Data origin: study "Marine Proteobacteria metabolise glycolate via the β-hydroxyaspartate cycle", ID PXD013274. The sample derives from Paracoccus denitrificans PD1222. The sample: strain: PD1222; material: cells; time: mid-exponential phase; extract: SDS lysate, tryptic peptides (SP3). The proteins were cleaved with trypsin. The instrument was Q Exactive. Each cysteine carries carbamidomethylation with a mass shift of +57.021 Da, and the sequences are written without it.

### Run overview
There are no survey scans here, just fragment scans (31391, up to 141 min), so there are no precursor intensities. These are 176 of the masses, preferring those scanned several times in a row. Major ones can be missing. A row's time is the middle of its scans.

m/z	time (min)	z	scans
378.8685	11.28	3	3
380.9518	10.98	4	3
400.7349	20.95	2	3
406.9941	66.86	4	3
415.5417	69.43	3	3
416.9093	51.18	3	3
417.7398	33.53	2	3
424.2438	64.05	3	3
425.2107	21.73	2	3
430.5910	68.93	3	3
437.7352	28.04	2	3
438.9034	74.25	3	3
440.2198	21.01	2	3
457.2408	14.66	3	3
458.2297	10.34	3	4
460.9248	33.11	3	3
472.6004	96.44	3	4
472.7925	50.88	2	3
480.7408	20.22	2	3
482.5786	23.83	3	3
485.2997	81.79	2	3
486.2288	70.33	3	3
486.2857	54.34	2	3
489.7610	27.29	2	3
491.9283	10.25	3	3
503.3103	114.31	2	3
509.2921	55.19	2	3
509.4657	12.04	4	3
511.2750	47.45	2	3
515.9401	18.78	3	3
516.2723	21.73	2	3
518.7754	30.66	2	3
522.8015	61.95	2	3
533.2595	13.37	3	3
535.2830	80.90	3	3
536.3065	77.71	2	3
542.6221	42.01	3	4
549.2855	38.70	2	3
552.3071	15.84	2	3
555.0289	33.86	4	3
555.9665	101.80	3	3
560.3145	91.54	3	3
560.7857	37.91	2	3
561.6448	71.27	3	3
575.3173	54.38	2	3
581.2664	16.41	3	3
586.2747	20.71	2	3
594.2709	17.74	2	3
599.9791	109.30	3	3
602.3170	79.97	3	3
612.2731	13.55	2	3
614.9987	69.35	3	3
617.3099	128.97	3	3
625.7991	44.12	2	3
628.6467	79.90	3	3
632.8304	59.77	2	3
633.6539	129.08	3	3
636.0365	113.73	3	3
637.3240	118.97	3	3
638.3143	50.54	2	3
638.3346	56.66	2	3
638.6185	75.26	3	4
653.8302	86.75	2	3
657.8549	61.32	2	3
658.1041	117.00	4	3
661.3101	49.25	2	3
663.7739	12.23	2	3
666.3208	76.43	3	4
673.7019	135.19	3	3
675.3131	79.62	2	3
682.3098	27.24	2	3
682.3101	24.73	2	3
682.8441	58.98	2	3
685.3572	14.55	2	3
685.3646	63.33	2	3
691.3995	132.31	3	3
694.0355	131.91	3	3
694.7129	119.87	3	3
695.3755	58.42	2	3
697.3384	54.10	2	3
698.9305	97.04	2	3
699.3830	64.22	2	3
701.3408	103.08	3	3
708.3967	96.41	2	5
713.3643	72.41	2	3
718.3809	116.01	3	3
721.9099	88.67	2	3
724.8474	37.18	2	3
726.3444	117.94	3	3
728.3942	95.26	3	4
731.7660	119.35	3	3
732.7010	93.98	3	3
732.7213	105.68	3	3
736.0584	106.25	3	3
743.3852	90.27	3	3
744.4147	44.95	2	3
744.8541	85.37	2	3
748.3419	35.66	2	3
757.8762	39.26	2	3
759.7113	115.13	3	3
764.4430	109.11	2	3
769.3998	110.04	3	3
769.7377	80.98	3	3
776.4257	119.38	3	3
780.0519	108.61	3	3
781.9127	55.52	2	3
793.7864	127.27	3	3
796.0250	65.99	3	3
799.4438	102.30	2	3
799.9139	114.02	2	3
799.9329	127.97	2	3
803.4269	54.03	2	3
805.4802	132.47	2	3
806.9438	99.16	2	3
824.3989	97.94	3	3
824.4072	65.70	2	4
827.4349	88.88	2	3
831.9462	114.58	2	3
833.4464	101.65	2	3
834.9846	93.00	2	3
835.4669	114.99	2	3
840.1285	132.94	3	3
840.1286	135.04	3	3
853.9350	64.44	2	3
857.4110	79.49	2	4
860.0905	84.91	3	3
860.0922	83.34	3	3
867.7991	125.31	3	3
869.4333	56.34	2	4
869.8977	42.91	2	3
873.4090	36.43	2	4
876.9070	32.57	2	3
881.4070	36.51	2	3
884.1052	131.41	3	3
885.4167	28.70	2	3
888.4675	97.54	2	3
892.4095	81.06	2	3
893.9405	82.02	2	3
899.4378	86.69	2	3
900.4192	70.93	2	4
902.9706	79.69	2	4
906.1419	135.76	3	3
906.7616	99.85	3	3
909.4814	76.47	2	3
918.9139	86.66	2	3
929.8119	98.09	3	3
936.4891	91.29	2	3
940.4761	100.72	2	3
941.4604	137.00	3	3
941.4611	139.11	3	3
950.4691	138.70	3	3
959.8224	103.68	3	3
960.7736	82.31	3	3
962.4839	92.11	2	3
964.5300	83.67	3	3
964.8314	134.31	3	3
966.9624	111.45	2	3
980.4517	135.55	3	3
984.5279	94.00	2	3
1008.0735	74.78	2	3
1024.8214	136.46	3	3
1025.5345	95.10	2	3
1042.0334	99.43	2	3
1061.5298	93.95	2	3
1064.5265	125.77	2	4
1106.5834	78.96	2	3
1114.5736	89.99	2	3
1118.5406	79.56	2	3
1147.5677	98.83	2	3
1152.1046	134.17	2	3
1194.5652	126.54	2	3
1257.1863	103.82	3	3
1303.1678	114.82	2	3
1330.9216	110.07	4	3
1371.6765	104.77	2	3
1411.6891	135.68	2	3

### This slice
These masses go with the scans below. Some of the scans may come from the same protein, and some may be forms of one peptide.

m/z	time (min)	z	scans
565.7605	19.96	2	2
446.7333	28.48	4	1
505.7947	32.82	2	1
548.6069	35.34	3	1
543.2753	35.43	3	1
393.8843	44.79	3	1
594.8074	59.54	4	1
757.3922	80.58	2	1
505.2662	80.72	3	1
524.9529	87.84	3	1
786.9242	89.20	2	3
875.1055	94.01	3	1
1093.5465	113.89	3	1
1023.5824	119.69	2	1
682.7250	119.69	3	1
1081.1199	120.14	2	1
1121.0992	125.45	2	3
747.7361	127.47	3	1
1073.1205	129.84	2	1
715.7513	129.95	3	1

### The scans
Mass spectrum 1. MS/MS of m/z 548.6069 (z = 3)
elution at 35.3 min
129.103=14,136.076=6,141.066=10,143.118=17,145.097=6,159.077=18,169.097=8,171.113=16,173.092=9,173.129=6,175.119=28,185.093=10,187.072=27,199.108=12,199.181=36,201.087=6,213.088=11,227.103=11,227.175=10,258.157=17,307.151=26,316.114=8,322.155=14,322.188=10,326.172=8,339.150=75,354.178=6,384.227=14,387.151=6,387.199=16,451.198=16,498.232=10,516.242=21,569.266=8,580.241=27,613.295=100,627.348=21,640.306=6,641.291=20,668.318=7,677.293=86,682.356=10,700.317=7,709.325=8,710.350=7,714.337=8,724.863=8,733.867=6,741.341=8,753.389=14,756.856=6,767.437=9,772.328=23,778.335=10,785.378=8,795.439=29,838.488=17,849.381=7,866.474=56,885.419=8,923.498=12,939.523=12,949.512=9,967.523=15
Peptide call: LLDREPAATPEEM[Oxidation]R
Assignment confidence: 99%
From: hydroxymethylpyrimidine kinase (Pden_0042, A1AY15)
What each peak is: internal AT-CO = 145.097 | internal PA = 169.097 | internal TP-CO = 171.113 | internal AT = 173.092 | y_1 = 175.119 | internal TP = 199.108 | a_2 = 199.181 | internal EP = 227.103 | b_2 = 227.175 | y_2-CH4SO = 258.157 | y_5-CH4SO^2+ = 307.151 | y_2 = 322.155 | y_5^2+ = 339.150 | y_3-CH4SO = 387.199 | y_3 = 451.198 | internal DREP = 498.232 | y_4-CH4SO = 516.242 | y_4 = 580.241 | y_5-CH4SO = 613.295 | b_5 = 627.348 | y_5 = 677.293 | y_12-H2O^2+ = 700.317 | y_12^2+ = 709.325 | y_13-H2O^2+ = 756.856 | a_7 = 767.437 | y_6 = 778.335 | y_7-CH4SO = 785.378 | b_7 = 795.439 | y_7 = 849.381 | b_8 = 866.474 | a_9 = 939.523 | b_9-H2O = 949.512 | b_9 = 967.523
Probably co-isolated: DPIMSYESR (2+, m/z 549.25): b_2 = 213.088 | b_3 = 326.172 | y_5 = 641.291 | y_6 = 772.328 | y_7 = 885.419

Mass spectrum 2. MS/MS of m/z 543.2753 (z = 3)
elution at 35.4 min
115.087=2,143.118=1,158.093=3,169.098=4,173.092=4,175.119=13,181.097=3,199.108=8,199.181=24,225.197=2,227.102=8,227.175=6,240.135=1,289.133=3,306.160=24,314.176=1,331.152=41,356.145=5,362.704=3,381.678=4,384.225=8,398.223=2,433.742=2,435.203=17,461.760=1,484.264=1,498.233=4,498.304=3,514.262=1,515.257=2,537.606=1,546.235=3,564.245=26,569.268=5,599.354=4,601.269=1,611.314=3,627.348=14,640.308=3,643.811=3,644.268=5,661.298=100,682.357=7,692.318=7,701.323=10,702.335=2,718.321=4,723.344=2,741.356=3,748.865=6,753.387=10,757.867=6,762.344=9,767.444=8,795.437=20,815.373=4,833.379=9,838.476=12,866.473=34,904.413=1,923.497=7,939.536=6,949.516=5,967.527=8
Against scan 1, the neutral mass is about 15.99 Da lighter. The peaks in common include scan 1's b_2, b_5, b_7, b_8, b_9 and y_1. Moved by the same mass, divided by the ion's charge: scan 1's y_2 to 306.160, y_3 to 435.203, y_4 to 564.245, y_5 to 661.298, y_5^2+ to 331.152.
Peptide call: LLDREPAATPEEMR
Assignment confidence: 99%
From: hydroxymethylpyrimidine kinase (Pden_0042, A1AY15)
What each peak is: y_1-NH3 = 158.093 | internal PA = 169.098 | internal AT = 173.092 | y_1 = 175.119 | internal TP-H2O = 181.097 | internal TP = 199.108 | a_2 = 199.181 | internal EP = 227.102 | b_2 = 227.175 | internal PAA = 240.135 | y_2-NH3 = 289.133 | y_2 = 306.160 | b_5^2+ = 314.176 | y_5^2+ = 331.152 | internal PEE = 356.145 | b_6^2+ = 362.704 | y_6^2+ = 381.678 | b_7^2+ = 398.223 | b_8^2+ = 433.742 | y_3 = 435.203 | b_9^2+ = 484.264 | internal DREP = 498.233 | b_4 = 498.304 | internal LDRE = 514.262 | precursor-NH3^3+ = 537.606 | y_4-H2O = 546.235 | y_4 = 564.245 | a_5 = 599.354 | b_5 = 627.348 | y_11^2+ = 643.811 | y_5-NH3 = 644.268 | y_5 = 661.298 | y_12-H2O^2+ = 692.318 | y_12^2+ = 701.323 | y_13-H2O^2+ = 748.865 | y_13^2+ = 757.867 | y_6 = 762.344 | a_7 = 767.444 | b_7 = 795.437 | y_7-H2O = 815.373 | y_7 = 833.379 | a_8 = 838.476 | b_8 = 866.473 | y_8 = 904.413 | b_9-H2O = 949.516 | b_9 = 967.527

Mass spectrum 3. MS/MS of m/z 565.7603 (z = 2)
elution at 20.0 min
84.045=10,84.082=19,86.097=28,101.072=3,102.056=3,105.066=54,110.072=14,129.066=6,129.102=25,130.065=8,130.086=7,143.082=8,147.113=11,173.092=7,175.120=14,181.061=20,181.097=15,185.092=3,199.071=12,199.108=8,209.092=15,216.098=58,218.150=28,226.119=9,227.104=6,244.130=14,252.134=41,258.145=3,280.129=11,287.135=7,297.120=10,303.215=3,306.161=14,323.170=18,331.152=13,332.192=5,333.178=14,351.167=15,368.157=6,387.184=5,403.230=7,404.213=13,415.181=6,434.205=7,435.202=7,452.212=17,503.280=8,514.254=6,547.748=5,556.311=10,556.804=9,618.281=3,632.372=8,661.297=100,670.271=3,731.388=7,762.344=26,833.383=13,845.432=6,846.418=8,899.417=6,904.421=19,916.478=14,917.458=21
Against scan 2, the neutral mass is about 497.30 Da lighter. Shared peaks include scan 2's y_1, y_2, y_3, y_5, y_5^2+, y_6, y_7 and y_8.
Peptide call: EPAATPEEMR
Assignment confidence: 99%
From: hydroxymethylpyrimidine kinase (Pden_0042, A1AY15)
What each peak is: immonium E-H2O = 84.045 | a_1 = 102.056 | y_1 = 175.120 | a_2 = 199.108 | b_2-H2O = 209.092 | internal AAT-H2O = 226.119 | b_2 = 227.104 | internal AAT = 244.130 | b_3-H2O = 280.129 | y_2 = 306.161 | y_5^2+ = 331.152 | b_4-H2O = 351.167 | y_3 = 435.202 | b_5-H2O = 452.212 | y_5 = 661.297 | y_6 = 762.344 | y_7 = 833.383 | y_8 = 904.421

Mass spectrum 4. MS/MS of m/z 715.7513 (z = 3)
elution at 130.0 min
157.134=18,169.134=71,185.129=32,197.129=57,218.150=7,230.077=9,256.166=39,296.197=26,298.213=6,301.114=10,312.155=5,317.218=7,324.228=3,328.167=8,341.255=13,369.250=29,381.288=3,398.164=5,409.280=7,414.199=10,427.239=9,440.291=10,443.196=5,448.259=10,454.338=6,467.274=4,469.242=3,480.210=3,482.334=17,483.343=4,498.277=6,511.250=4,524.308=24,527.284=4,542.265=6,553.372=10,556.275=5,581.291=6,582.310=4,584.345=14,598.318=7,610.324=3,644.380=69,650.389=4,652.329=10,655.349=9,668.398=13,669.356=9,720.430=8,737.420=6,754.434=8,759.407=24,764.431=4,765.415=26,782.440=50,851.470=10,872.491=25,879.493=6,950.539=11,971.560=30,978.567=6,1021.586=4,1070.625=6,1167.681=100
Peptide call: LAALLADNPVPVVLDPVMVAK
Assignment confidence: 99%
From: hydroxymethylpyrimidine kinase (Pden_0042, A1AY15)
What each peak is: a_2 = 157.134 | internal PV-CO = 169.134 | b_2 = 185.129 | internal PV = 197.129 | y_2 = 218.150 | internal DN = 230.077 | b_3 = 256.166 | internal VPV = 296.197 | internal ALL = 298.213 | internal ADN = 301.114 | internal DPV = 312.155 | y_3 = 317.218 | internal PVM = 328.167 | a_4 = 341.255 | b_4 = 369.250 | internal PVVL = 409.280 | internal LADN = 414.199 | internal PVMV = 427.239 | internal DPVM = 443.196 | y_4 = 448.259 | a_5 = 454.338 | b_5 = 482.334 | internal PVMVA = 498.277 | internal PVVLD = 524.308 | b_6 = 553.372 | y_11^2+ = 584.345 | y_6 = 644.380 | b_7-H2O = 650.389 | b_7 = 668.398 | y_7 = 759.407 | b_8-H2O = 764.431 | b_8-NH3 = 765.415 | b_8 = 782.440 | y_8 = 872.491 | b_9 = 879.493 | y_9 = 971.560 | b_10 = 978.567 | y_10 = 1070.625 | y_11 = 1167.681

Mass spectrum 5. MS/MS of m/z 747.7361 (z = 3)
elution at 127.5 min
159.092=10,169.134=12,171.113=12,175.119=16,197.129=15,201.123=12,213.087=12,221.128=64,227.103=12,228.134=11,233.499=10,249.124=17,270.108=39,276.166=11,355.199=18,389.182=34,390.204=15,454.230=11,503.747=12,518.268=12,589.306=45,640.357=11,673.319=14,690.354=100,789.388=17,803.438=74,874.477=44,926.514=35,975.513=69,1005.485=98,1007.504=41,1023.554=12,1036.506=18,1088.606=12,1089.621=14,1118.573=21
Peptide call: TFSALGVYGASVITAITAQNTR
Assignment confidence: 99%
From: hydroxymethylpyrimidine kinase (Pden_0042, A1AY15)
What each peak is: y_1 = 175.119 | a_2 = 221.128 | b_2 = 249.124 | y_2 = 276.166 | b_4-H2O = 389.182 | y_4 = 518.268 | y_5 = 589.306 | y_6-NH3 = 673.319 | y_6 = 690.354 | y_7 = 803.438 | y_8 = 874.477 | y_9 = 975.513 | b_11-H2O = 1036.506 | y_10 = 1088.606
Probably co-isolated: VAGTALWINPVLPEFAEVDAK (3+, m/z 747.40): b_2 = 171.113 | b_3 = 228.134 | b_9 = 926.514 | y_9 = 1005.485 | y_10 = 1118.573

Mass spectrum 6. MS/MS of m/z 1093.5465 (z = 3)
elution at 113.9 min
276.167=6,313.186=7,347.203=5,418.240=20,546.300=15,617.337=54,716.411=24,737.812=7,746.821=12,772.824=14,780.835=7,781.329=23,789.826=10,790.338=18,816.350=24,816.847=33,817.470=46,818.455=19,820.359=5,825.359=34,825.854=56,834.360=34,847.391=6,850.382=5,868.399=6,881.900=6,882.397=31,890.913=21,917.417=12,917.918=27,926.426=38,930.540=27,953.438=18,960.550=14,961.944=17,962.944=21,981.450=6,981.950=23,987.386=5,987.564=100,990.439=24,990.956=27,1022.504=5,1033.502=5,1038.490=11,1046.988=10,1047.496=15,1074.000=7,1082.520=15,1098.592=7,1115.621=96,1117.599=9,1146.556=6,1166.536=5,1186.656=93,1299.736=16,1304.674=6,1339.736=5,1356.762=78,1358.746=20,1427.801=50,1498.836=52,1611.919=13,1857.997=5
Peptide call: QQTHNTHGTGCSLSSAIAAGLAQGLTVAQAATR
Assignment confidence: 99%
From: hydroxymethylpyrimidine kinase (Pden_0042, A1AY15)
What each peak is: y_2 = 276.167 | internal LAQ = 313.186 | y_3 = 347.203 | y_4 = 418.240 | y_5 = 546.300 | y_6 = 617.337 | y_7 = 716.411 | b_14-NH3^2+ = 746.821 | b_15-NH3^2+ = 790.338 | b_16-H2O^2+ = 825.359 | b_16-NH3^2+ = 825.854 | b_16^2+ = 834.360 | b_7 = 847.391 | b_17-H2O^2+ = 881.900 | b_17-NH3^2+ = 882.397 | b_17^2+ = 890.913 | b_18-H2O^2+ = 917.417 | b_18-NH3^2+ = 917.918 | b_18^2+ = 926.426 | y_9 = 930.540 | b_19-NH3^2+ = 953.438 | b_19^2+ = 961.944 | b_20-H2O^2+ = 981.450 | b_20-NH3^2+ = 981.950 | y_10 = 987.564 | b_21-NH3^2+ = 1038.490 | b_21^2+ = 1046.988 | b_21^2+ 13C = 1047.496 | b_22-NH3^2+ = 1074.000 | b_22^2+ = 1082.520 | y_11-NH3 = 1098.592 | y_11 = 1115.621 | b_23^2+ = 1146.556 | b_24-NH3^2+ = 1166.536 | y_12 = 1186.656 | y_13 = 1299.736 | y_14-NH3 = 1339.736 | y_14 = 1356.762 | y_15 = 1427.801 | y_16 = 1498.836 | y_17 = 1611.919

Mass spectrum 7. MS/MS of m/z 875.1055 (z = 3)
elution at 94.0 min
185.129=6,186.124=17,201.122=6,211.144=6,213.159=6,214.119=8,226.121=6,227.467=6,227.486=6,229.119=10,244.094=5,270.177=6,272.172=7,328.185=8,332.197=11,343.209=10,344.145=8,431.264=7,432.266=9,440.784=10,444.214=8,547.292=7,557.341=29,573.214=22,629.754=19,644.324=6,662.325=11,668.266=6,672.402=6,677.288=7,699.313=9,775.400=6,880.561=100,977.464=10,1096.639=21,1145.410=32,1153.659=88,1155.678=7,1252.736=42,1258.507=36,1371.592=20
Peptide call: GGHATEDTCTDLLVGSEPLILTAPR
Assignment confidence: 90%
From: hydroxymethylpyrimidine kinase (Pden_0042, A1AY15)
What each peak is: internal DL-CO = 201.122 | internal PL = 211.144 | internal LV = 213.159 | y_4-NH3^2+ = 214.119 | internal DL = 229.119 | y_2 = 272.172 | y_3 = 343.209 | y_8-NH3^2+ = 432.266 | y_8^2+ = 440.784 | y_5 = 557.341 | b_11^2+ = 573.214 | b_12^2+ = 629.754 | b_7 = 668.266 | b_13-H2O^2+ = 677.288 | y_8 = 880.561 | y_10 = 1096.639 | b_11 = 1145.410 | y_11 = 1153.659 | y_12 = 1252.736 | b_12 = 1258.507 | b_13 = 1371.592

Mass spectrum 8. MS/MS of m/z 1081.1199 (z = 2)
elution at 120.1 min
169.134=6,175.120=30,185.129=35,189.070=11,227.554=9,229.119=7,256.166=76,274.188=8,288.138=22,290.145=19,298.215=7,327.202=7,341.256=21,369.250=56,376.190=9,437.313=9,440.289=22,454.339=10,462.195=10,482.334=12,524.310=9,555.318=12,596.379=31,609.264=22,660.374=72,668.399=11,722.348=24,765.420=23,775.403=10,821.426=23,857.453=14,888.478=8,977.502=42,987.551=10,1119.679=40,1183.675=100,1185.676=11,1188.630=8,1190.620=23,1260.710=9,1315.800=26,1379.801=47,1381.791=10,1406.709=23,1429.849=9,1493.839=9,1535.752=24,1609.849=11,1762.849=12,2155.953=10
Against scan 4, the neutral mass is about 15.99 Da heavier. Shared peaks include scan 4's b_2, b_3, b_4, b_5 and b_7. Moved by the same mass: that scan's y_6 to 660.374, y_7 to 775.403, y_8 to 888.478, y_9 to 987.551, y_11 to 1183.675.
Peptide call: LAALLADNPVPVVLDPVM[Oxidation]VAK
Assignment confidence: 99%
From: hydroxymethylpyrimidine kinase (Pden_0042, A1AY15)
What each peak is: b_2 = 185.129 | internal LD = 229.119 | b_3 = 256.166 | internal ALL = 298.215 | a_4 = 341.256 | b_4 = 369.250 | a_5 = 454.339 | b_5 = 482.334 | internal PVVLD = 524.310 | y_6-CH4SO = 596.379 | y_6 = 660.374 | b_7 = 668.399 | b_8-NH3 = 765.420 | y_7 = 775.403 | y_8 = 888.478 | y_9 = 987.551 | y_11-CH4SO = 1119.679 | y_11 = 1183.675 | y_13-CH4SO = 1315.800 | y_13 = 1379.801 | y_14-CH4SO = 1429.849 | y_14 = 1493.839

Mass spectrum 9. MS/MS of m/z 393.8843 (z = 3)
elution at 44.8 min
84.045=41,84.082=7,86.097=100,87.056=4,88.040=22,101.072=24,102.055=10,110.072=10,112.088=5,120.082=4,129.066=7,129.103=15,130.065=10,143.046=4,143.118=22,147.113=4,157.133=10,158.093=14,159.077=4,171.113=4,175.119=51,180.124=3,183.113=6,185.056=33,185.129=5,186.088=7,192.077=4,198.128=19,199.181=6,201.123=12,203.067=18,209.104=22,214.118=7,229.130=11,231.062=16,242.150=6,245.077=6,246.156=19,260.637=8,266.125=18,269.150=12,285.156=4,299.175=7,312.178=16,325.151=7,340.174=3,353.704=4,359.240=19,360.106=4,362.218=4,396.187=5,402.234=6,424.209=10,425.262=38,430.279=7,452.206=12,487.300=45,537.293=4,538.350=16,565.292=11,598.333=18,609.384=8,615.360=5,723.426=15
Peptide call: AHGWLQGAIAR
Assignment confidence: 99%
From: hydroxymethylpyrimidine kinase (Pden_0042, A1AY15)
What each peak is: immonium Q-NH3 = 84.045 | immonium L/I = 86.097 | immonium Q = 101.072 | immonium H = 110.072 | immonium R-NH3 = 112.088 | internal GA = 129.066 | internal AI-CO = 157.133 | y_1-NH3 = 158.093 | y_1 = 175.119 | y_3^2+ = 180.124 | internal AI = 185.129 | internal QG = 186.088 | b_2 = 209.104 | y_2-NH3 = 229.130 | internal LQ = 242.150 | y_2 = 246.156 | b_3 = 266.125 | y_3 = 359.240 | a_4 = 424.209 | y_4 = 430.279 | b_4 = 452.206 | y_5 = 487.300 | a_5 = 537.293 | b_5 = 565.292 | y_6-NH3 = 598.333 | y_6 = 615.360
Probably co-isolated: DDEVNAILHR (3+, m/z 394.54): b_2 = 231.062 | y_2 = 312.178 | b_3 = 360.106 | y_3 = 425.262 | y_4 = 538.350 | y_5 = 609.384 | y_6 = 723.426

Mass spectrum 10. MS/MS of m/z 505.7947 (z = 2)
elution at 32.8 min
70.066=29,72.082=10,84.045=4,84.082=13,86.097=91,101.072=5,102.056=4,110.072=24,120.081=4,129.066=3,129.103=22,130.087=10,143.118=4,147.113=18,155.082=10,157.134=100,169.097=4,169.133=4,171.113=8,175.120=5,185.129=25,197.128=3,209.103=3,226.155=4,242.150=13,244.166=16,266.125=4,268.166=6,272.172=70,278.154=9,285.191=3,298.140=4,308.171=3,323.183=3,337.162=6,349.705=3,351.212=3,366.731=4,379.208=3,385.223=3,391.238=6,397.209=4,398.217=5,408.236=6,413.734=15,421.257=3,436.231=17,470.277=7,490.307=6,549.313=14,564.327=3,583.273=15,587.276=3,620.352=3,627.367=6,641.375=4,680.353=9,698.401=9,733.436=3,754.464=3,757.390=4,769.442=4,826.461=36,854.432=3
Peptide call: ALGAAHVLMK
Assignment confidence: 99%
From: hydroxymethylpyrimidine kinase (Pden_0042, A1AY15)
What each peak is: immonium V = 72.082 | immonium K-NH3 = 84.082 | immonium L/I = 86.097 | internal GA-CO = 101.072 | immonium H = 110.072 | internal GA = 129.066 | y_1-H2O = 129.103 | y_1-NH3 = 130.087 | internal LG-CO = 143.118 | y_1 = 147.113 | a_2 = 157.134 | internal LG = 171.113 | b_2 = 185.129 | internal AH = 209.103 | b_3 = 242.150 | y_2 = 278.154 | internal AHV = 308.171 | internal GAAH = 337.162 | y_6^2+ = 349.705 | internal AAHV = 379.208 | y_7^2+ = 385.223 | y_3 = 391.238 | y_8^2+ = 413.734 | internal AHVL = 421.257 | y_9^2+ = 470.277 | y_4 = 490.307 | b_7 = 620.352 | y_5 = 627.367 | y_6 = 698.401 | b_8 = 733.436 | y_7 = 769.442 | y_8 = 826.461

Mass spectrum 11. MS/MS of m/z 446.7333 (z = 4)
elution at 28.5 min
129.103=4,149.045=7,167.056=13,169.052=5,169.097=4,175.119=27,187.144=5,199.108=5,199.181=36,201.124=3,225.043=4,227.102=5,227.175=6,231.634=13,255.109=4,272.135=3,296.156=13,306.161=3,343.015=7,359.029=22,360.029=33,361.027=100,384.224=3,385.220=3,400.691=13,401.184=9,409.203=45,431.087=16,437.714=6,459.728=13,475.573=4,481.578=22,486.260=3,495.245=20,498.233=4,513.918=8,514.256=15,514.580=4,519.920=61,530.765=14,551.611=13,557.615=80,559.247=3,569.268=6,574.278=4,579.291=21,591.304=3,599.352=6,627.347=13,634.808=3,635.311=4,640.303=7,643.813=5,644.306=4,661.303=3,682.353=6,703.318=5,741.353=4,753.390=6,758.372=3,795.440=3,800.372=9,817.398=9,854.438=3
Relative to scan 2, the neutral mass is about 156.10 Da heavier. The peaks in common include that scan's b_2, b_5, b_7 and y_1. Moved by the same mass, divided by the ion's charge: scan 2's y_3 to 591.304 (y_4 here), y_5 to 817.398 (y_6 here), y_5^2+ to 409.203 (y_6^2+ here), y_6^2+ to 459.728 (y_7^2+ here).
Peptide call: LLDREPAATPEEMRR
Assignment confidence: 99%
From: hydroxymethylpyrimidine kinase (Pden_0042, A1AY15)
What each peak is: internal PA = 169.097 | y_1 = 175.119 | internal TP = 199.108 | a_2 = 199.181 | internal EP = 227.102 | b_2 = 227.175 | y_3^2+ = 231.634 | internal DR = 272.135 | y_4^2+ = 296.156 | internal LDR = 385.220 | y_6-NH3^2+ = 400.691 | y_6^2+ = 409.203 | y_7^2+ = 459.728 | y_12^3+ = 481.578 | y_8^2+ = 495.245 | internal DREP = 498.233 | y_13^3+ = 519.920 | y_9^2+ = 530.765 | y_14^3+ = 557.615 | y_4-NH3 = 574.278 | y_10^2+ = 579.291 | y_4 = 591.304 | a_5 = 599.352 | b_5 = 627.347 | y_11-H2O^2+ = 634.808 | y_11-H2O^2+ 13C = 635.311 | y_11^2+ = 643.813 | y_5-NH3 = 703.318 | b_7 = 795.440 | y_6-NH3 = 800.372 | y_6 = 817.398

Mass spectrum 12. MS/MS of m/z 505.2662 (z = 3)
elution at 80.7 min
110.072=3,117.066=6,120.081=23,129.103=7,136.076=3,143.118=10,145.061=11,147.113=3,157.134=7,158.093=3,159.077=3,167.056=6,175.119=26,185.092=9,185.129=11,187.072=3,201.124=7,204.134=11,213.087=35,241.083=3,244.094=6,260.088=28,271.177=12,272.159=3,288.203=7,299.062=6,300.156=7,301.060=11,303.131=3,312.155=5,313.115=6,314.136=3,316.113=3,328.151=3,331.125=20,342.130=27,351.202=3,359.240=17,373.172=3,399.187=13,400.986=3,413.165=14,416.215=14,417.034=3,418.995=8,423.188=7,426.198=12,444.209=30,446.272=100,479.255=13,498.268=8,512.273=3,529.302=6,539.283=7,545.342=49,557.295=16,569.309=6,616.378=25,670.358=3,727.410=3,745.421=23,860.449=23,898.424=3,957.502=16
Peptide call: SGDALLPDEAVSALR
Assignment confidence: 99%
From: hydroxymethylpyrimidine kinase (Pden_0042, A1AY15)
What each peak is: a_2 = 117.066 | b_2 = 145.061 | internal AL-CO = 157.134 | y_1-NH3 = 158.093 | internal SA = 159.077 | y_1 = 175.119 | internal PD-CO = 185.092 | internal AL = 185.129 | internal DA = 187.072 | internal PD = 213.087 | internal GDA = 244.094 | b_3 = 260.088 | y_2-NH3 = 271.177 | internal SAL = 272.159 | y_2 = 288.203 | internal DAL = 300.156 | a_4 = 303.131 | b_4-H2O = 313.115 | internal DEA = 316.113 | b_4 = 331.125 | internal PDE = 342.130 | y_3 = 359.240 | internal PDEA = 413.165 | a_5 = 416.215 | b_5-H2O = 426.198 | b_5 = 444.209 | y_4 = 446.272 | y_9^2+ = 479.255 | a_6 = 529.302 | b_6-H2O = 539.283 | y_5 = 545.342 | b_6 = 557.295 | y_6 = 616.378 | y_7-H2O = 727.410 | y_7 = 745.421 | y_8 = 860.449 | b_9 = 898.424 | y_9 = 957.502

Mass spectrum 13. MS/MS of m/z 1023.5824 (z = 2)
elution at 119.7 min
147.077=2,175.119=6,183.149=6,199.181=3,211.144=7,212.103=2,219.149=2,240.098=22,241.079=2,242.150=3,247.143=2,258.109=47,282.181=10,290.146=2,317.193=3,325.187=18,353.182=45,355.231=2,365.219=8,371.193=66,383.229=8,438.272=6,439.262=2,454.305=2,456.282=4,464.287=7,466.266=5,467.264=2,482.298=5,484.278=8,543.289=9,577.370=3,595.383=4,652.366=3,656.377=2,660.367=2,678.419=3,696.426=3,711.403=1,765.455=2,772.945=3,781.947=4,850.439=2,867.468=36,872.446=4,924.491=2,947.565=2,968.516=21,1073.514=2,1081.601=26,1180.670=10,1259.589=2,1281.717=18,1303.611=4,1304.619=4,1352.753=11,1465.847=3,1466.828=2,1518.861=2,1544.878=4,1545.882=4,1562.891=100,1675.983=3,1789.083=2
Peptide call: EQLIPLATVLTPNLPEAAR
Assignment confidence: 99%
From: hydroxymethylpyrimidine kinase (Pden_0042, A1AY15)
What each peak is: y_1 = 175.119 | internal IP-CO = 183.149 | internal IP = 211.144 | internal PN = 212.103 | b_2-H2O = 240.098 | b_2-NH3 = 241.079 | internal QL = 242.150 | b_2 = 258.109 | internal PLA = 282.181 | y_3 = 317.193 | internal PNL = 325.187 | b_3-H2O = 353.182 | internal QLI = 355.231 | b_3 = 371.193 | internal PLAT = 383.229 | a_4 = 456.282 | b_4-H2O = 466.266 | internal PLATV = 482.298 | b_4 = 484.278 | y_5 = 543.289 | internal PLATVL = 595.383 | y_6 = 656.377 | b_7 = 765.455 | y_15-H2O^2+ = 772.945 | y_15^2+ = 781.947 | y_8-NH3 = 850.439 | y_8 = 867.468 | b_9-H2O = 947.565 | y_9 = 968.516 | y_10 = 1081.601 | y_11 = 1180.670 | y_12 = 1281.717 | y_13 = 1352.753 | y_14 = 1465.847 | y_15-H2O = 1544.878 | y_15-H2O 13C = 1545.882 | y_15 = 1562.891 | y_16 = 1675.983

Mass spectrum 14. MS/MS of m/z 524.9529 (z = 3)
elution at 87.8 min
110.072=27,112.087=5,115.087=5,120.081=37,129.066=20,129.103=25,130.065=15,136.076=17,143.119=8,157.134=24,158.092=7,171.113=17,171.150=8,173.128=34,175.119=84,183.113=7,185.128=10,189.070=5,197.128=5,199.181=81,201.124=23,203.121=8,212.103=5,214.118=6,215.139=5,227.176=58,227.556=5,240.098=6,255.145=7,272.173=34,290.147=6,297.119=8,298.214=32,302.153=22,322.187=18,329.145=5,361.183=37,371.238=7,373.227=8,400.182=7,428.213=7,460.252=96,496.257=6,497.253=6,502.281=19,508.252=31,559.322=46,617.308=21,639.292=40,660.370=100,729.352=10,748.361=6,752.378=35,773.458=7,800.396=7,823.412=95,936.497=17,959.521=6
Peptide call: IGMVGGVDAITVVADR
Assignment confidence: 99%
From: hydroxymethylpyrimidine kinase (Pden_0042, A1AY15)
What each peak is: immonium R-NH3 = 112.087 | a_2 = 143.119 | y_1-NH3 = 158.092 | b_2 = 171.113 | y_1 = 175.119 | internal VGG = 214.118 | y_2 = 290.147 | b_3 = 302.153 | internal GGVD = 329.145 | y_3 = 361.183 | y_4 = 460.252 | b_6-H2O = 497.253 | y_5 = 559.322 | y_6 = 660.370 | b_8 = 729.352 | y_7 = 773.458 | b_9 = 800.396 | y_9 = 959.521
Probably co-isolated: ILALMGEFR (2+, m/z 525.29): b_2 = 227.176 | b_3 = 298.214 | y_2 = 322.187 | y_4 = 508.252 | y_5 = 639.292 | y_6 = 752.378 | y_7 = 823.412 | y_8 = 936.497

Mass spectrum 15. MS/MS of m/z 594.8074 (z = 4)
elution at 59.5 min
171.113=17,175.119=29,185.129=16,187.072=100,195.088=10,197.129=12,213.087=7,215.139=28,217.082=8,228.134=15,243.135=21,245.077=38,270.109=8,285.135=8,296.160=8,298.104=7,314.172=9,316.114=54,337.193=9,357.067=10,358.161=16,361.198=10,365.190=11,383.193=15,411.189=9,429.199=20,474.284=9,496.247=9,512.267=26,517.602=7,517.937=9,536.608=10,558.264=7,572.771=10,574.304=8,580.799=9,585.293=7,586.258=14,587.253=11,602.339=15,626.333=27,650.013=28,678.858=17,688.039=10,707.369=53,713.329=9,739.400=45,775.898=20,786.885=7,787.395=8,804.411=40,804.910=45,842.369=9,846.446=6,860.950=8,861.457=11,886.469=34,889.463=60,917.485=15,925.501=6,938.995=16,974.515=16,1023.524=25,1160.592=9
Peptide call: ADELAVGLGHGPVHHFHQLWR
Assignment confidence: 99%
From: hydroxymethylpyrimidine kinase (Pden_0042, A1AY15)
What each peak is: internal AV = 171.113 | y_1 = 175.119 | internal LA = 185.129 | b_2 = 187.072 | internal GH = 195.088 | internal PV = 197.129 | internal EL-CO = 215.139 | internal DE-CO = 217.082 | internal AVG = 228.134 | internal EL = 243.135 | internal DE = 245.077 | internal HF = 285.135 | y_6^3+ = 296.160 | b_3-H2O = 298.104 | internal ELA = 314.172 | b_3 = 316.114 | internal DEL = 358.161 | y_2 = 361.198 | b_4-H2O = 411.189 | b_4 = 429.199 | y_3 = 474.284 | y_7^2+ = 512.267 | y_12^3+ = 517.602 | y_12^3+ 13C = 517.937 | y_13^3+ = 536.608 | y_14^3+ = 574.304 | y_8^2+ = 580.799 | y_4 = 602.339 | y_16^3+ = 626.333 | y_17^3+ = 650.013 | y_10^2+ = 678.858 | y_11^2+ = 707.369 | y_5 = 739.400 | y_12^2+ = 775.898 | y_13^2+ = 804.411 | y_13^2+ 13C = 804.910 | y_14^2+ = 860.950 | y_14^2+ 13C = 861.457 | y_6 = 886.469 | y_15^2+ = 889.463 | y_16^2+ = 938.995 | y_17^2+ = 974.515 | y_7 = 1023.524 | y_8 = 1160.592

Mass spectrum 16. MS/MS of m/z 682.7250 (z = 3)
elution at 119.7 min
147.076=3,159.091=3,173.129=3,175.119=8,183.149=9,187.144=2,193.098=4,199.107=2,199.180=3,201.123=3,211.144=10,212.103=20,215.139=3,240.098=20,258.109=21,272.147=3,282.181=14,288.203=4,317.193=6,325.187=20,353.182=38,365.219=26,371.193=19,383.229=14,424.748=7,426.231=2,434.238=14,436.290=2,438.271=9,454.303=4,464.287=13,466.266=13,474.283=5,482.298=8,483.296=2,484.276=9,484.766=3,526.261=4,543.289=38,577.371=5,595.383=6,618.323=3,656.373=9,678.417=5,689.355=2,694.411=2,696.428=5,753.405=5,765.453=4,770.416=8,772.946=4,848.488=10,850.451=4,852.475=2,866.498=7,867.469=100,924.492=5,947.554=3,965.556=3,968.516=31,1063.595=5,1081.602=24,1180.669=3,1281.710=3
Same neutral mass as scan 13, in a different charge state and at about the same time. The peaks in common include that scan's y_3, y_5, y_6, y_8, y_9, y_10, y_11 and y_12.
Peptide call: EQLIPLATVLTPNLPEAAR
Assignment confidence: 99%
From: hydroxymethylpyrimidine kinase (Pden_0042, A1AY15)
What each peak is: internal TV-CO = 173.129 | y_1 = 175.119 | internal IP-CO = 183.149 | internal LT-CO = 187.144 | internal TP = 199.107 | internal TV = 201.123 | internal IP = 211.144 | internal PN = 212.103 | internal LT = 215.139 | b_2-H2O = 240.098 | b_2 = 258.109 | y_5^2+ = 272.147 | internal PLA = 282.181 | y_3 = 317.193 | internal PNL = 325.187 | b_3-H2O = 353.182 | b_3 = 371.193 | internal PLAT = 383.229 | y_8^2+ = 434.238 | b_4-H2O = 466.266 | internal PLATV = 482.298 | b_4 = 484.276 | y_9^2+ = 484.766 | y_5-NH3 = 526.261 | y_5 = 543.289 | internal PLATVL = 595.383 | y_6 = 656.373 | b_6 = 694.411 | b_7 = 765.453 | y_7 = 770.416 | y_15-H2O^2+ = 772.946 | b_8-H2O = 848.488 | b_8 = 866.498 | y_8 = 867.469 | b_9-H2O = 947.554 | y_9 = 968.516 | y_10-H2O = 1063.595 | y_10 = 1081.602 | y_11 = 1180.669 | y_12 = 1281.710

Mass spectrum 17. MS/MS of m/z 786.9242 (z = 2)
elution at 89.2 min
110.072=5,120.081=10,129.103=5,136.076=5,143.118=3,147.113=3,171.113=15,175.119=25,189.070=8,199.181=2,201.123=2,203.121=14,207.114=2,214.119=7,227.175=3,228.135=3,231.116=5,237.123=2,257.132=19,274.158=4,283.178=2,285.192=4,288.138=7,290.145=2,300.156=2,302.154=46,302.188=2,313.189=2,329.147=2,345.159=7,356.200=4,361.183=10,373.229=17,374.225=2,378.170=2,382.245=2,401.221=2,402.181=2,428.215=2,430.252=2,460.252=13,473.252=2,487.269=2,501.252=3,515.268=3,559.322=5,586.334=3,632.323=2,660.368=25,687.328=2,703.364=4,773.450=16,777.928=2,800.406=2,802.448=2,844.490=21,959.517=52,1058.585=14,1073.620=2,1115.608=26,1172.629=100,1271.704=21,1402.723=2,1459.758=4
The same neutral mass as scan 14, in a different charge state. Shared peaks include that scan's y_1, y_2, y_3, y_4, y_5, y_6, y_7 and y_9.
Peptide call: IGMVGGVDAITVVADR
Assignment confidence: 99%
From: hydroxymethylpyrimidine kinase (Pden_0042, A1AY15)
What each peak is: a_2 = 143.118 | b_2 = 171.113 | y_1 = 175.119 | internal GM = 189.070 | internal TV = 201.123 | internal MV-CO = 203.121 | internal VGG = 214.119 | internal MV = 231.116 | a_3 = 274.158 | internal GMV = 288.138 | y_2 = 290.145 | internal DAI = 300.156 | b_3 = 302.154 | internal VGGV = 313.189 | internal GGVD = 329.147 | internal GMVG = 345.159 | y_3 = 361.183 | a_4 = 373.229 | b_4 = 401.221 | y_4 = 460.252 | a_6 = 487.269 | b_6 = 515.268 | y_5 = 559.322 | y_6 = 660.368 | y_7 = 773.450 | y_8 = 844.490 | y_9 = 959.517 | y_10 = 1058.585 | y_11 = 1115.608 | y_12 = 1172.629 | y_13 = 1271.704 | y_15 = 1459.758

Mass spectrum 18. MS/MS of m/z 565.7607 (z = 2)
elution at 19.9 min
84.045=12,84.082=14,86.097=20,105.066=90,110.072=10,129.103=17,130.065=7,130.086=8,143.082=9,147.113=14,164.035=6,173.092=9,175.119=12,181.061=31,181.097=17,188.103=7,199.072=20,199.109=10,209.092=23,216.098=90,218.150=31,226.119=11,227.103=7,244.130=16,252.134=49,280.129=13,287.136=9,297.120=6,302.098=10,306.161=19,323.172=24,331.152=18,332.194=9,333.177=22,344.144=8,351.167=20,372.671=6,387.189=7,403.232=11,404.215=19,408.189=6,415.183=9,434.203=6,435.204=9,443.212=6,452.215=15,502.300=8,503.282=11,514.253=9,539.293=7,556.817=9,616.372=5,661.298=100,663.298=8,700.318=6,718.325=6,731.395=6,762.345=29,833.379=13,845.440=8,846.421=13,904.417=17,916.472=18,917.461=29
Same precursor as scan 3 and at about the same time. Shared peaks include that scan's y_1, y_2, y_3, y_5, y_5^2+, y_6, y_7 and y_8.
Peptide call: EPAATPEEMR
Assignment confidence: 99%
From: hydroxymethylpyrimidine kinase (Pden_0042, A1AY15)
What each peak is: immonium E-H2O = 84.045 | y_1 = 175.119 | a_2 = 199.109 | b_2-H2O = 209.092 | internal AAT-H2O = 226.119 | b_2 = 227.103 | internal AAT = 244.130 | b_3-H2O = 280.129 | y_2 = 306.161 | y_5^2+ = 331.152 | b_4-H2O = 351.167 | y_6-H2O^2+ = 372.671 | y_7-H2O^2+ = 408.189 | y_3 = 435.204 | b_5-H2O = 452.215 | y_5 = 661.298 | y_6 = 762.345 | y_7 = 833.379 | y_8 = 904.417

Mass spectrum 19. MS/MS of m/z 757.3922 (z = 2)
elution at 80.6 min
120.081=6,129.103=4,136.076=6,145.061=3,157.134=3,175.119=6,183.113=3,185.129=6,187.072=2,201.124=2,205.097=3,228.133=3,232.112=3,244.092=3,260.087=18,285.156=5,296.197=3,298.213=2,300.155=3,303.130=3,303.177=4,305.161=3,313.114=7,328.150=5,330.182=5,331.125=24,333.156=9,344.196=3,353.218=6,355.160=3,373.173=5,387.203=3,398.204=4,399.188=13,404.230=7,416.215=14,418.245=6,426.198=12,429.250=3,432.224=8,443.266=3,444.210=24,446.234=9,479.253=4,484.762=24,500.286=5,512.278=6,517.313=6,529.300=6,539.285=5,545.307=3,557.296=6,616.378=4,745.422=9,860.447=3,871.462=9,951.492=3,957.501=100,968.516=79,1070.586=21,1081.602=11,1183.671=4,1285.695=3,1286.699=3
Same neutral mass as scan 12, in a different charge state and at about the same time. Shared peaks include scan 12's b_5, b_6, y_1, y_6, y_7, y_8, y_9 and y_9^2+.
Peptide call: SGDALLPDEAVSALR
Assignment confidence: 90%
From: hydroxymethylpyrimidine kinase (Pden_0042, A1AY15)
What each peak is: b_2 = 145.061 | internal AL-CO = 157.134 | y_1 = 175.119 | internal AL = 185.129 | internal DA = 187.072 | internal GDA = 244.092 | b_3 = 260.087 | internal ALL = 298.213 | internal DAL = 300.155 | a_4 = 303.130 | b_4-H2O = 313.114 | b_4 = 331.125 | a_5 = 416.215 | b_5-H2O = 426.198 | y_4-NH3 = 429.250 | b_5 = 444.210 | y_9^2+ = 479.253 | a_6 = 529.300 | b_6-H2O = 539.285 | b_6 = 557.296 | y_6 = 616.378 | y_7 = 745.422 | y_8 = 860.447 | y_9 = 957.501 | y_10 = 1070.586 | y_11 = 1183.671
Probably co-isolated: GAVGFLPPTLQEGAR (2+, m/z 756.91): b_3 = 228.133 | b_4 = 285.156 | y_3 = 303.177 | b_5 = 432.224 | b_6 = 545.307 | y_8 = 871.462 | y_9 = 968.516 | b_11 = 1081.602 | y_12 = 1285.695

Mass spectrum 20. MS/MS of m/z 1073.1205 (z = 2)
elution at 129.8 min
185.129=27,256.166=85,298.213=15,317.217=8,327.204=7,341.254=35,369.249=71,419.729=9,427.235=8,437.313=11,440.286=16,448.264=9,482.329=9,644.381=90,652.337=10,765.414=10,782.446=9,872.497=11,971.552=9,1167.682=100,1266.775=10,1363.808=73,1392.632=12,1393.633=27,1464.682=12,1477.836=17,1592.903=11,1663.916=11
Same neutral mass as scan 4, at another charge and at about the same time. The peaks in common include that scan's b_5, b_8, y_3, y_4, y_6, y_8, y_9 and y_11.
Peptide call: LAALLADNPVPVVLDPVMVAK
Assignment confidence: 99%
From: hydroxymethylpyrimidine kinase (Pden_0042, A1AY15)
What each peak is: b_2 = 185.129 | b_3 = 256.166 | internal ALL = 298.213 | y_3 = 317.217 | a_4 = 341.254 | b_4 = 369.249 | y_4 = 448.264 | b_5 = 482.329 | y_6 = 644.381 | b_8-NH3 = 765.414 | b_8 = 782.446 | y_8 = 872.497 | y_9 = 971.552 | y_11 = 1167.682 | y_13 = 1363.808 | y_14 = 1477.836 | y_15 = 1592.903 | y_16 = 1663.916

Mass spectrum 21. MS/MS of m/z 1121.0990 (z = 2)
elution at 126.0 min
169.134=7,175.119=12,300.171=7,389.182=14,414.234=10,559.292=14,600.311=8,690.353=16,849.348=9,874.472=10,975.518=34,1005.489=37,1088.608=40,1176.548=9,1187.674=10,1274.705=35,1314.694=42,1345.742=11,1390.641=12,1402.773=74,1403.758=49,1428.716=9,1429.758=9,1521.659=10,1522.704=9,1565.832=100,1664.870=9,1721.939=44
The same neutral mass as scan 5, in a different charge state. The peaks in common include that scan's y_1, y_6, y_8, y_9 and y_10.
Peptide call: TFSALGVYGASVITAITAQNTR
Assignment confidence: 99%
From: hydroxymethylpyrimidine kinase (Pden_0042, A1AY15)
What each peak is: y_1 = 175.119 | b_4-H2O = 389.182 | internal ITAQ = 414.234 | b_6-H2O = 559.292 | y_6 = 690.353 | y_8 = 874.472 | y_9 = 975.518 | y_10 = 1088.608 | y_11 = 1187.674 | y_12 = 1274.705 | y_13 = 1345.742 | y_14 = 1402.773 | y_15 = 1565.832 | y_17 = 1721.939

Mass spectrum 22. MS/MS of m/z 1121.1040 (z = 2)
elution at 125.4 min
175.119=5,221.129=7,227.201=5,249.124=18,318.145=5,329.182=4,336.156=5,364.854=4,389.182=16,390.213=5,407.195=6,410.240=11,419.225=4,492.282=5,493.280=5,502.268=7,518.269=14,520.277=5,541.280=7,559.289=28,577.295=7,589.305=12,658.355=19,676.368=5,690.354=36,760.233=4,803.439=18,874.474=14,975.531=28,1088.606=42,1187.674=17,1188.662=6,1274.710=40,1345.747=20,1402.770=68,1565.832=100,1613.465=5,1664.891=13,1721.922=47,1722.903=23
Same neutral mass as scan 5, in a different charge state, but 2 min earlier. The peaks in common include scan 5's y_1, y_4, y_5, y_6, y_7, y_8, y_9 and y_10.
Peptide call: TFSALGVYGASVITAITAQNTR
Assignment confidence: 90%
From: hydroxymethylpyrimidine kinase (Pden_0042, A1AY15)
What each peak is: y_1 = 175.119 | a_2 = 221.129 | b_2 = 249.124 | b_3-H2O = 318.145 | internal SALG = 329.182 | b_3 = 336.156 | b_4-H2O = 389.182 | y_3 = 390.213 | b_4 = 407.195 | a_5 = 492.282 | b_5-H2O = 502.268 | y_4 = 518.269 | b_5 = 520.277 | b_6-H2O = 559.289 | b_6 = 577.295 | y_5 = 589.305 | b_7-H2O = 658.355 | b_7 = 676.368 | y_6 = 690.354 | y_7 = 803.439 | y_8 = 874.474 | y_9 = 975.531 | y_10 = 1088.606 | y_11 = 1187.674 | y_12 = 1274.710 | y_13 = 1345.747 | y_14 = 1402.770 | y_15 = 1565.832 | y_16 = 1664.891 | y_17 = 1721.922

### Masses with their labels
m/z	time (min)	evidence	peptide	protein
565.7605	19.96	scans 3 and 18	EPAATPEEMR	hydroxymethylpyrimidine kinase (A1AY15)
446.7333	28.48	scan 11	LLDREPAATPEEMRR	hydroxymethylpyrimidine kinase (A1AY15)
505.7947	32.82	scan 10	ALGAAHVLMK	hydroxymethylpyrimidine kinase (A1AY15)
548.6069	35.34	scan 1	LLDREPAATPEEM[Oxidation]R	hydroxymethylpyrimidine kinase (A1AY15)
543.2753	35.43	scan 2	LLDREPAATPEEMR	hydroxymethylpyrimidine kinase (A1AY15)
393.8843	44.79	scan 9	AHGWLQGAIAR	hydroxymethylpyrimidine kinase (A1AY15)
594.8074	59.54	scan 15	ADELAVGLGHGPVHHFHQLWR	hydroxymethylpyrimidine kinase (A1AY15)
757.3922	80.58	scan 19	SGDALLPDEAVSALR	hydroxymethylpyrimidine kinase (A1AY15)
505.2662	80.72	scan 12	SGDALLPDEAVSALR	hydroxymethylpyrimidine kinase (A1AY15)
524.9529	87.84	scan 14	IGMVGGVDAITVVADR	hydroxymethylpyrimidine kinase (A1AY15)
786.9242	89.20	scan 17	IGMVGGVDAITVVADR	hydroxymethylpyrimidine kinase (A1AY15)
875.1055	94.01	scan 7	GGHATEDTCTDLLVGSEPLILTAPR	hydroxymethylpyrimidine kinase (A1AY15)
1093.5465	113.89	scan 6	QQTHNTHGTGCSLSSAIAAGLAQGLTVAQAATR	hydroxymethylpyrimidine kinase (A1AY15)
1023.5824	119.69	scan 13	EQLIPLATVLTPNLPEAAR	hydroxymethylpyrimidine kinase (A1AY15)
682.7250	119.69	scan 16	EQLIPLATVLTPNLPEAAR	hydroxymethylpyrimidine kinase (A1AY15)
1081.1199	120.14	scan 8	LAALLADNPVPVVLDPVM[Oxidation]VAK	hydroxymethylpyrimidine kinase (A1AY15)
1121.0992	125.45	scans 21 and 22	TFSALGVYGASVITAITAQNTR	hydroxymethylpyrimidine kinase (A1AY15)
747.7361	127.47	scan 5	TFSALGVYGASVITAITAQNTR	hydroxymethylpyrimidine kinase (A1AY15)
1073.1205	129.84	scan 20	LAALLADNPVPVVLDPVMVAK	hydroxymethylpyrimidine kinase (A1AY15)
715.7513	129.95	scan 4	LAALLADNPVPVVLDPVMVAK	hydroxymethylpyrimidine kinase (A1AY15)

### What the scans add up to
- Scans 1, 2, 3, 4, 5, 6, 7, 8, 9, 10, 11, 12, 13, 14, 15, 16, 17, 18, 19, 20, 21 and 22: 13 peptides of hydroxymethylpyrimidine kinase (Pden_0042, A1AY15). These scans cover residues 39-60, 91-176 and 183-282 of its 284 residues.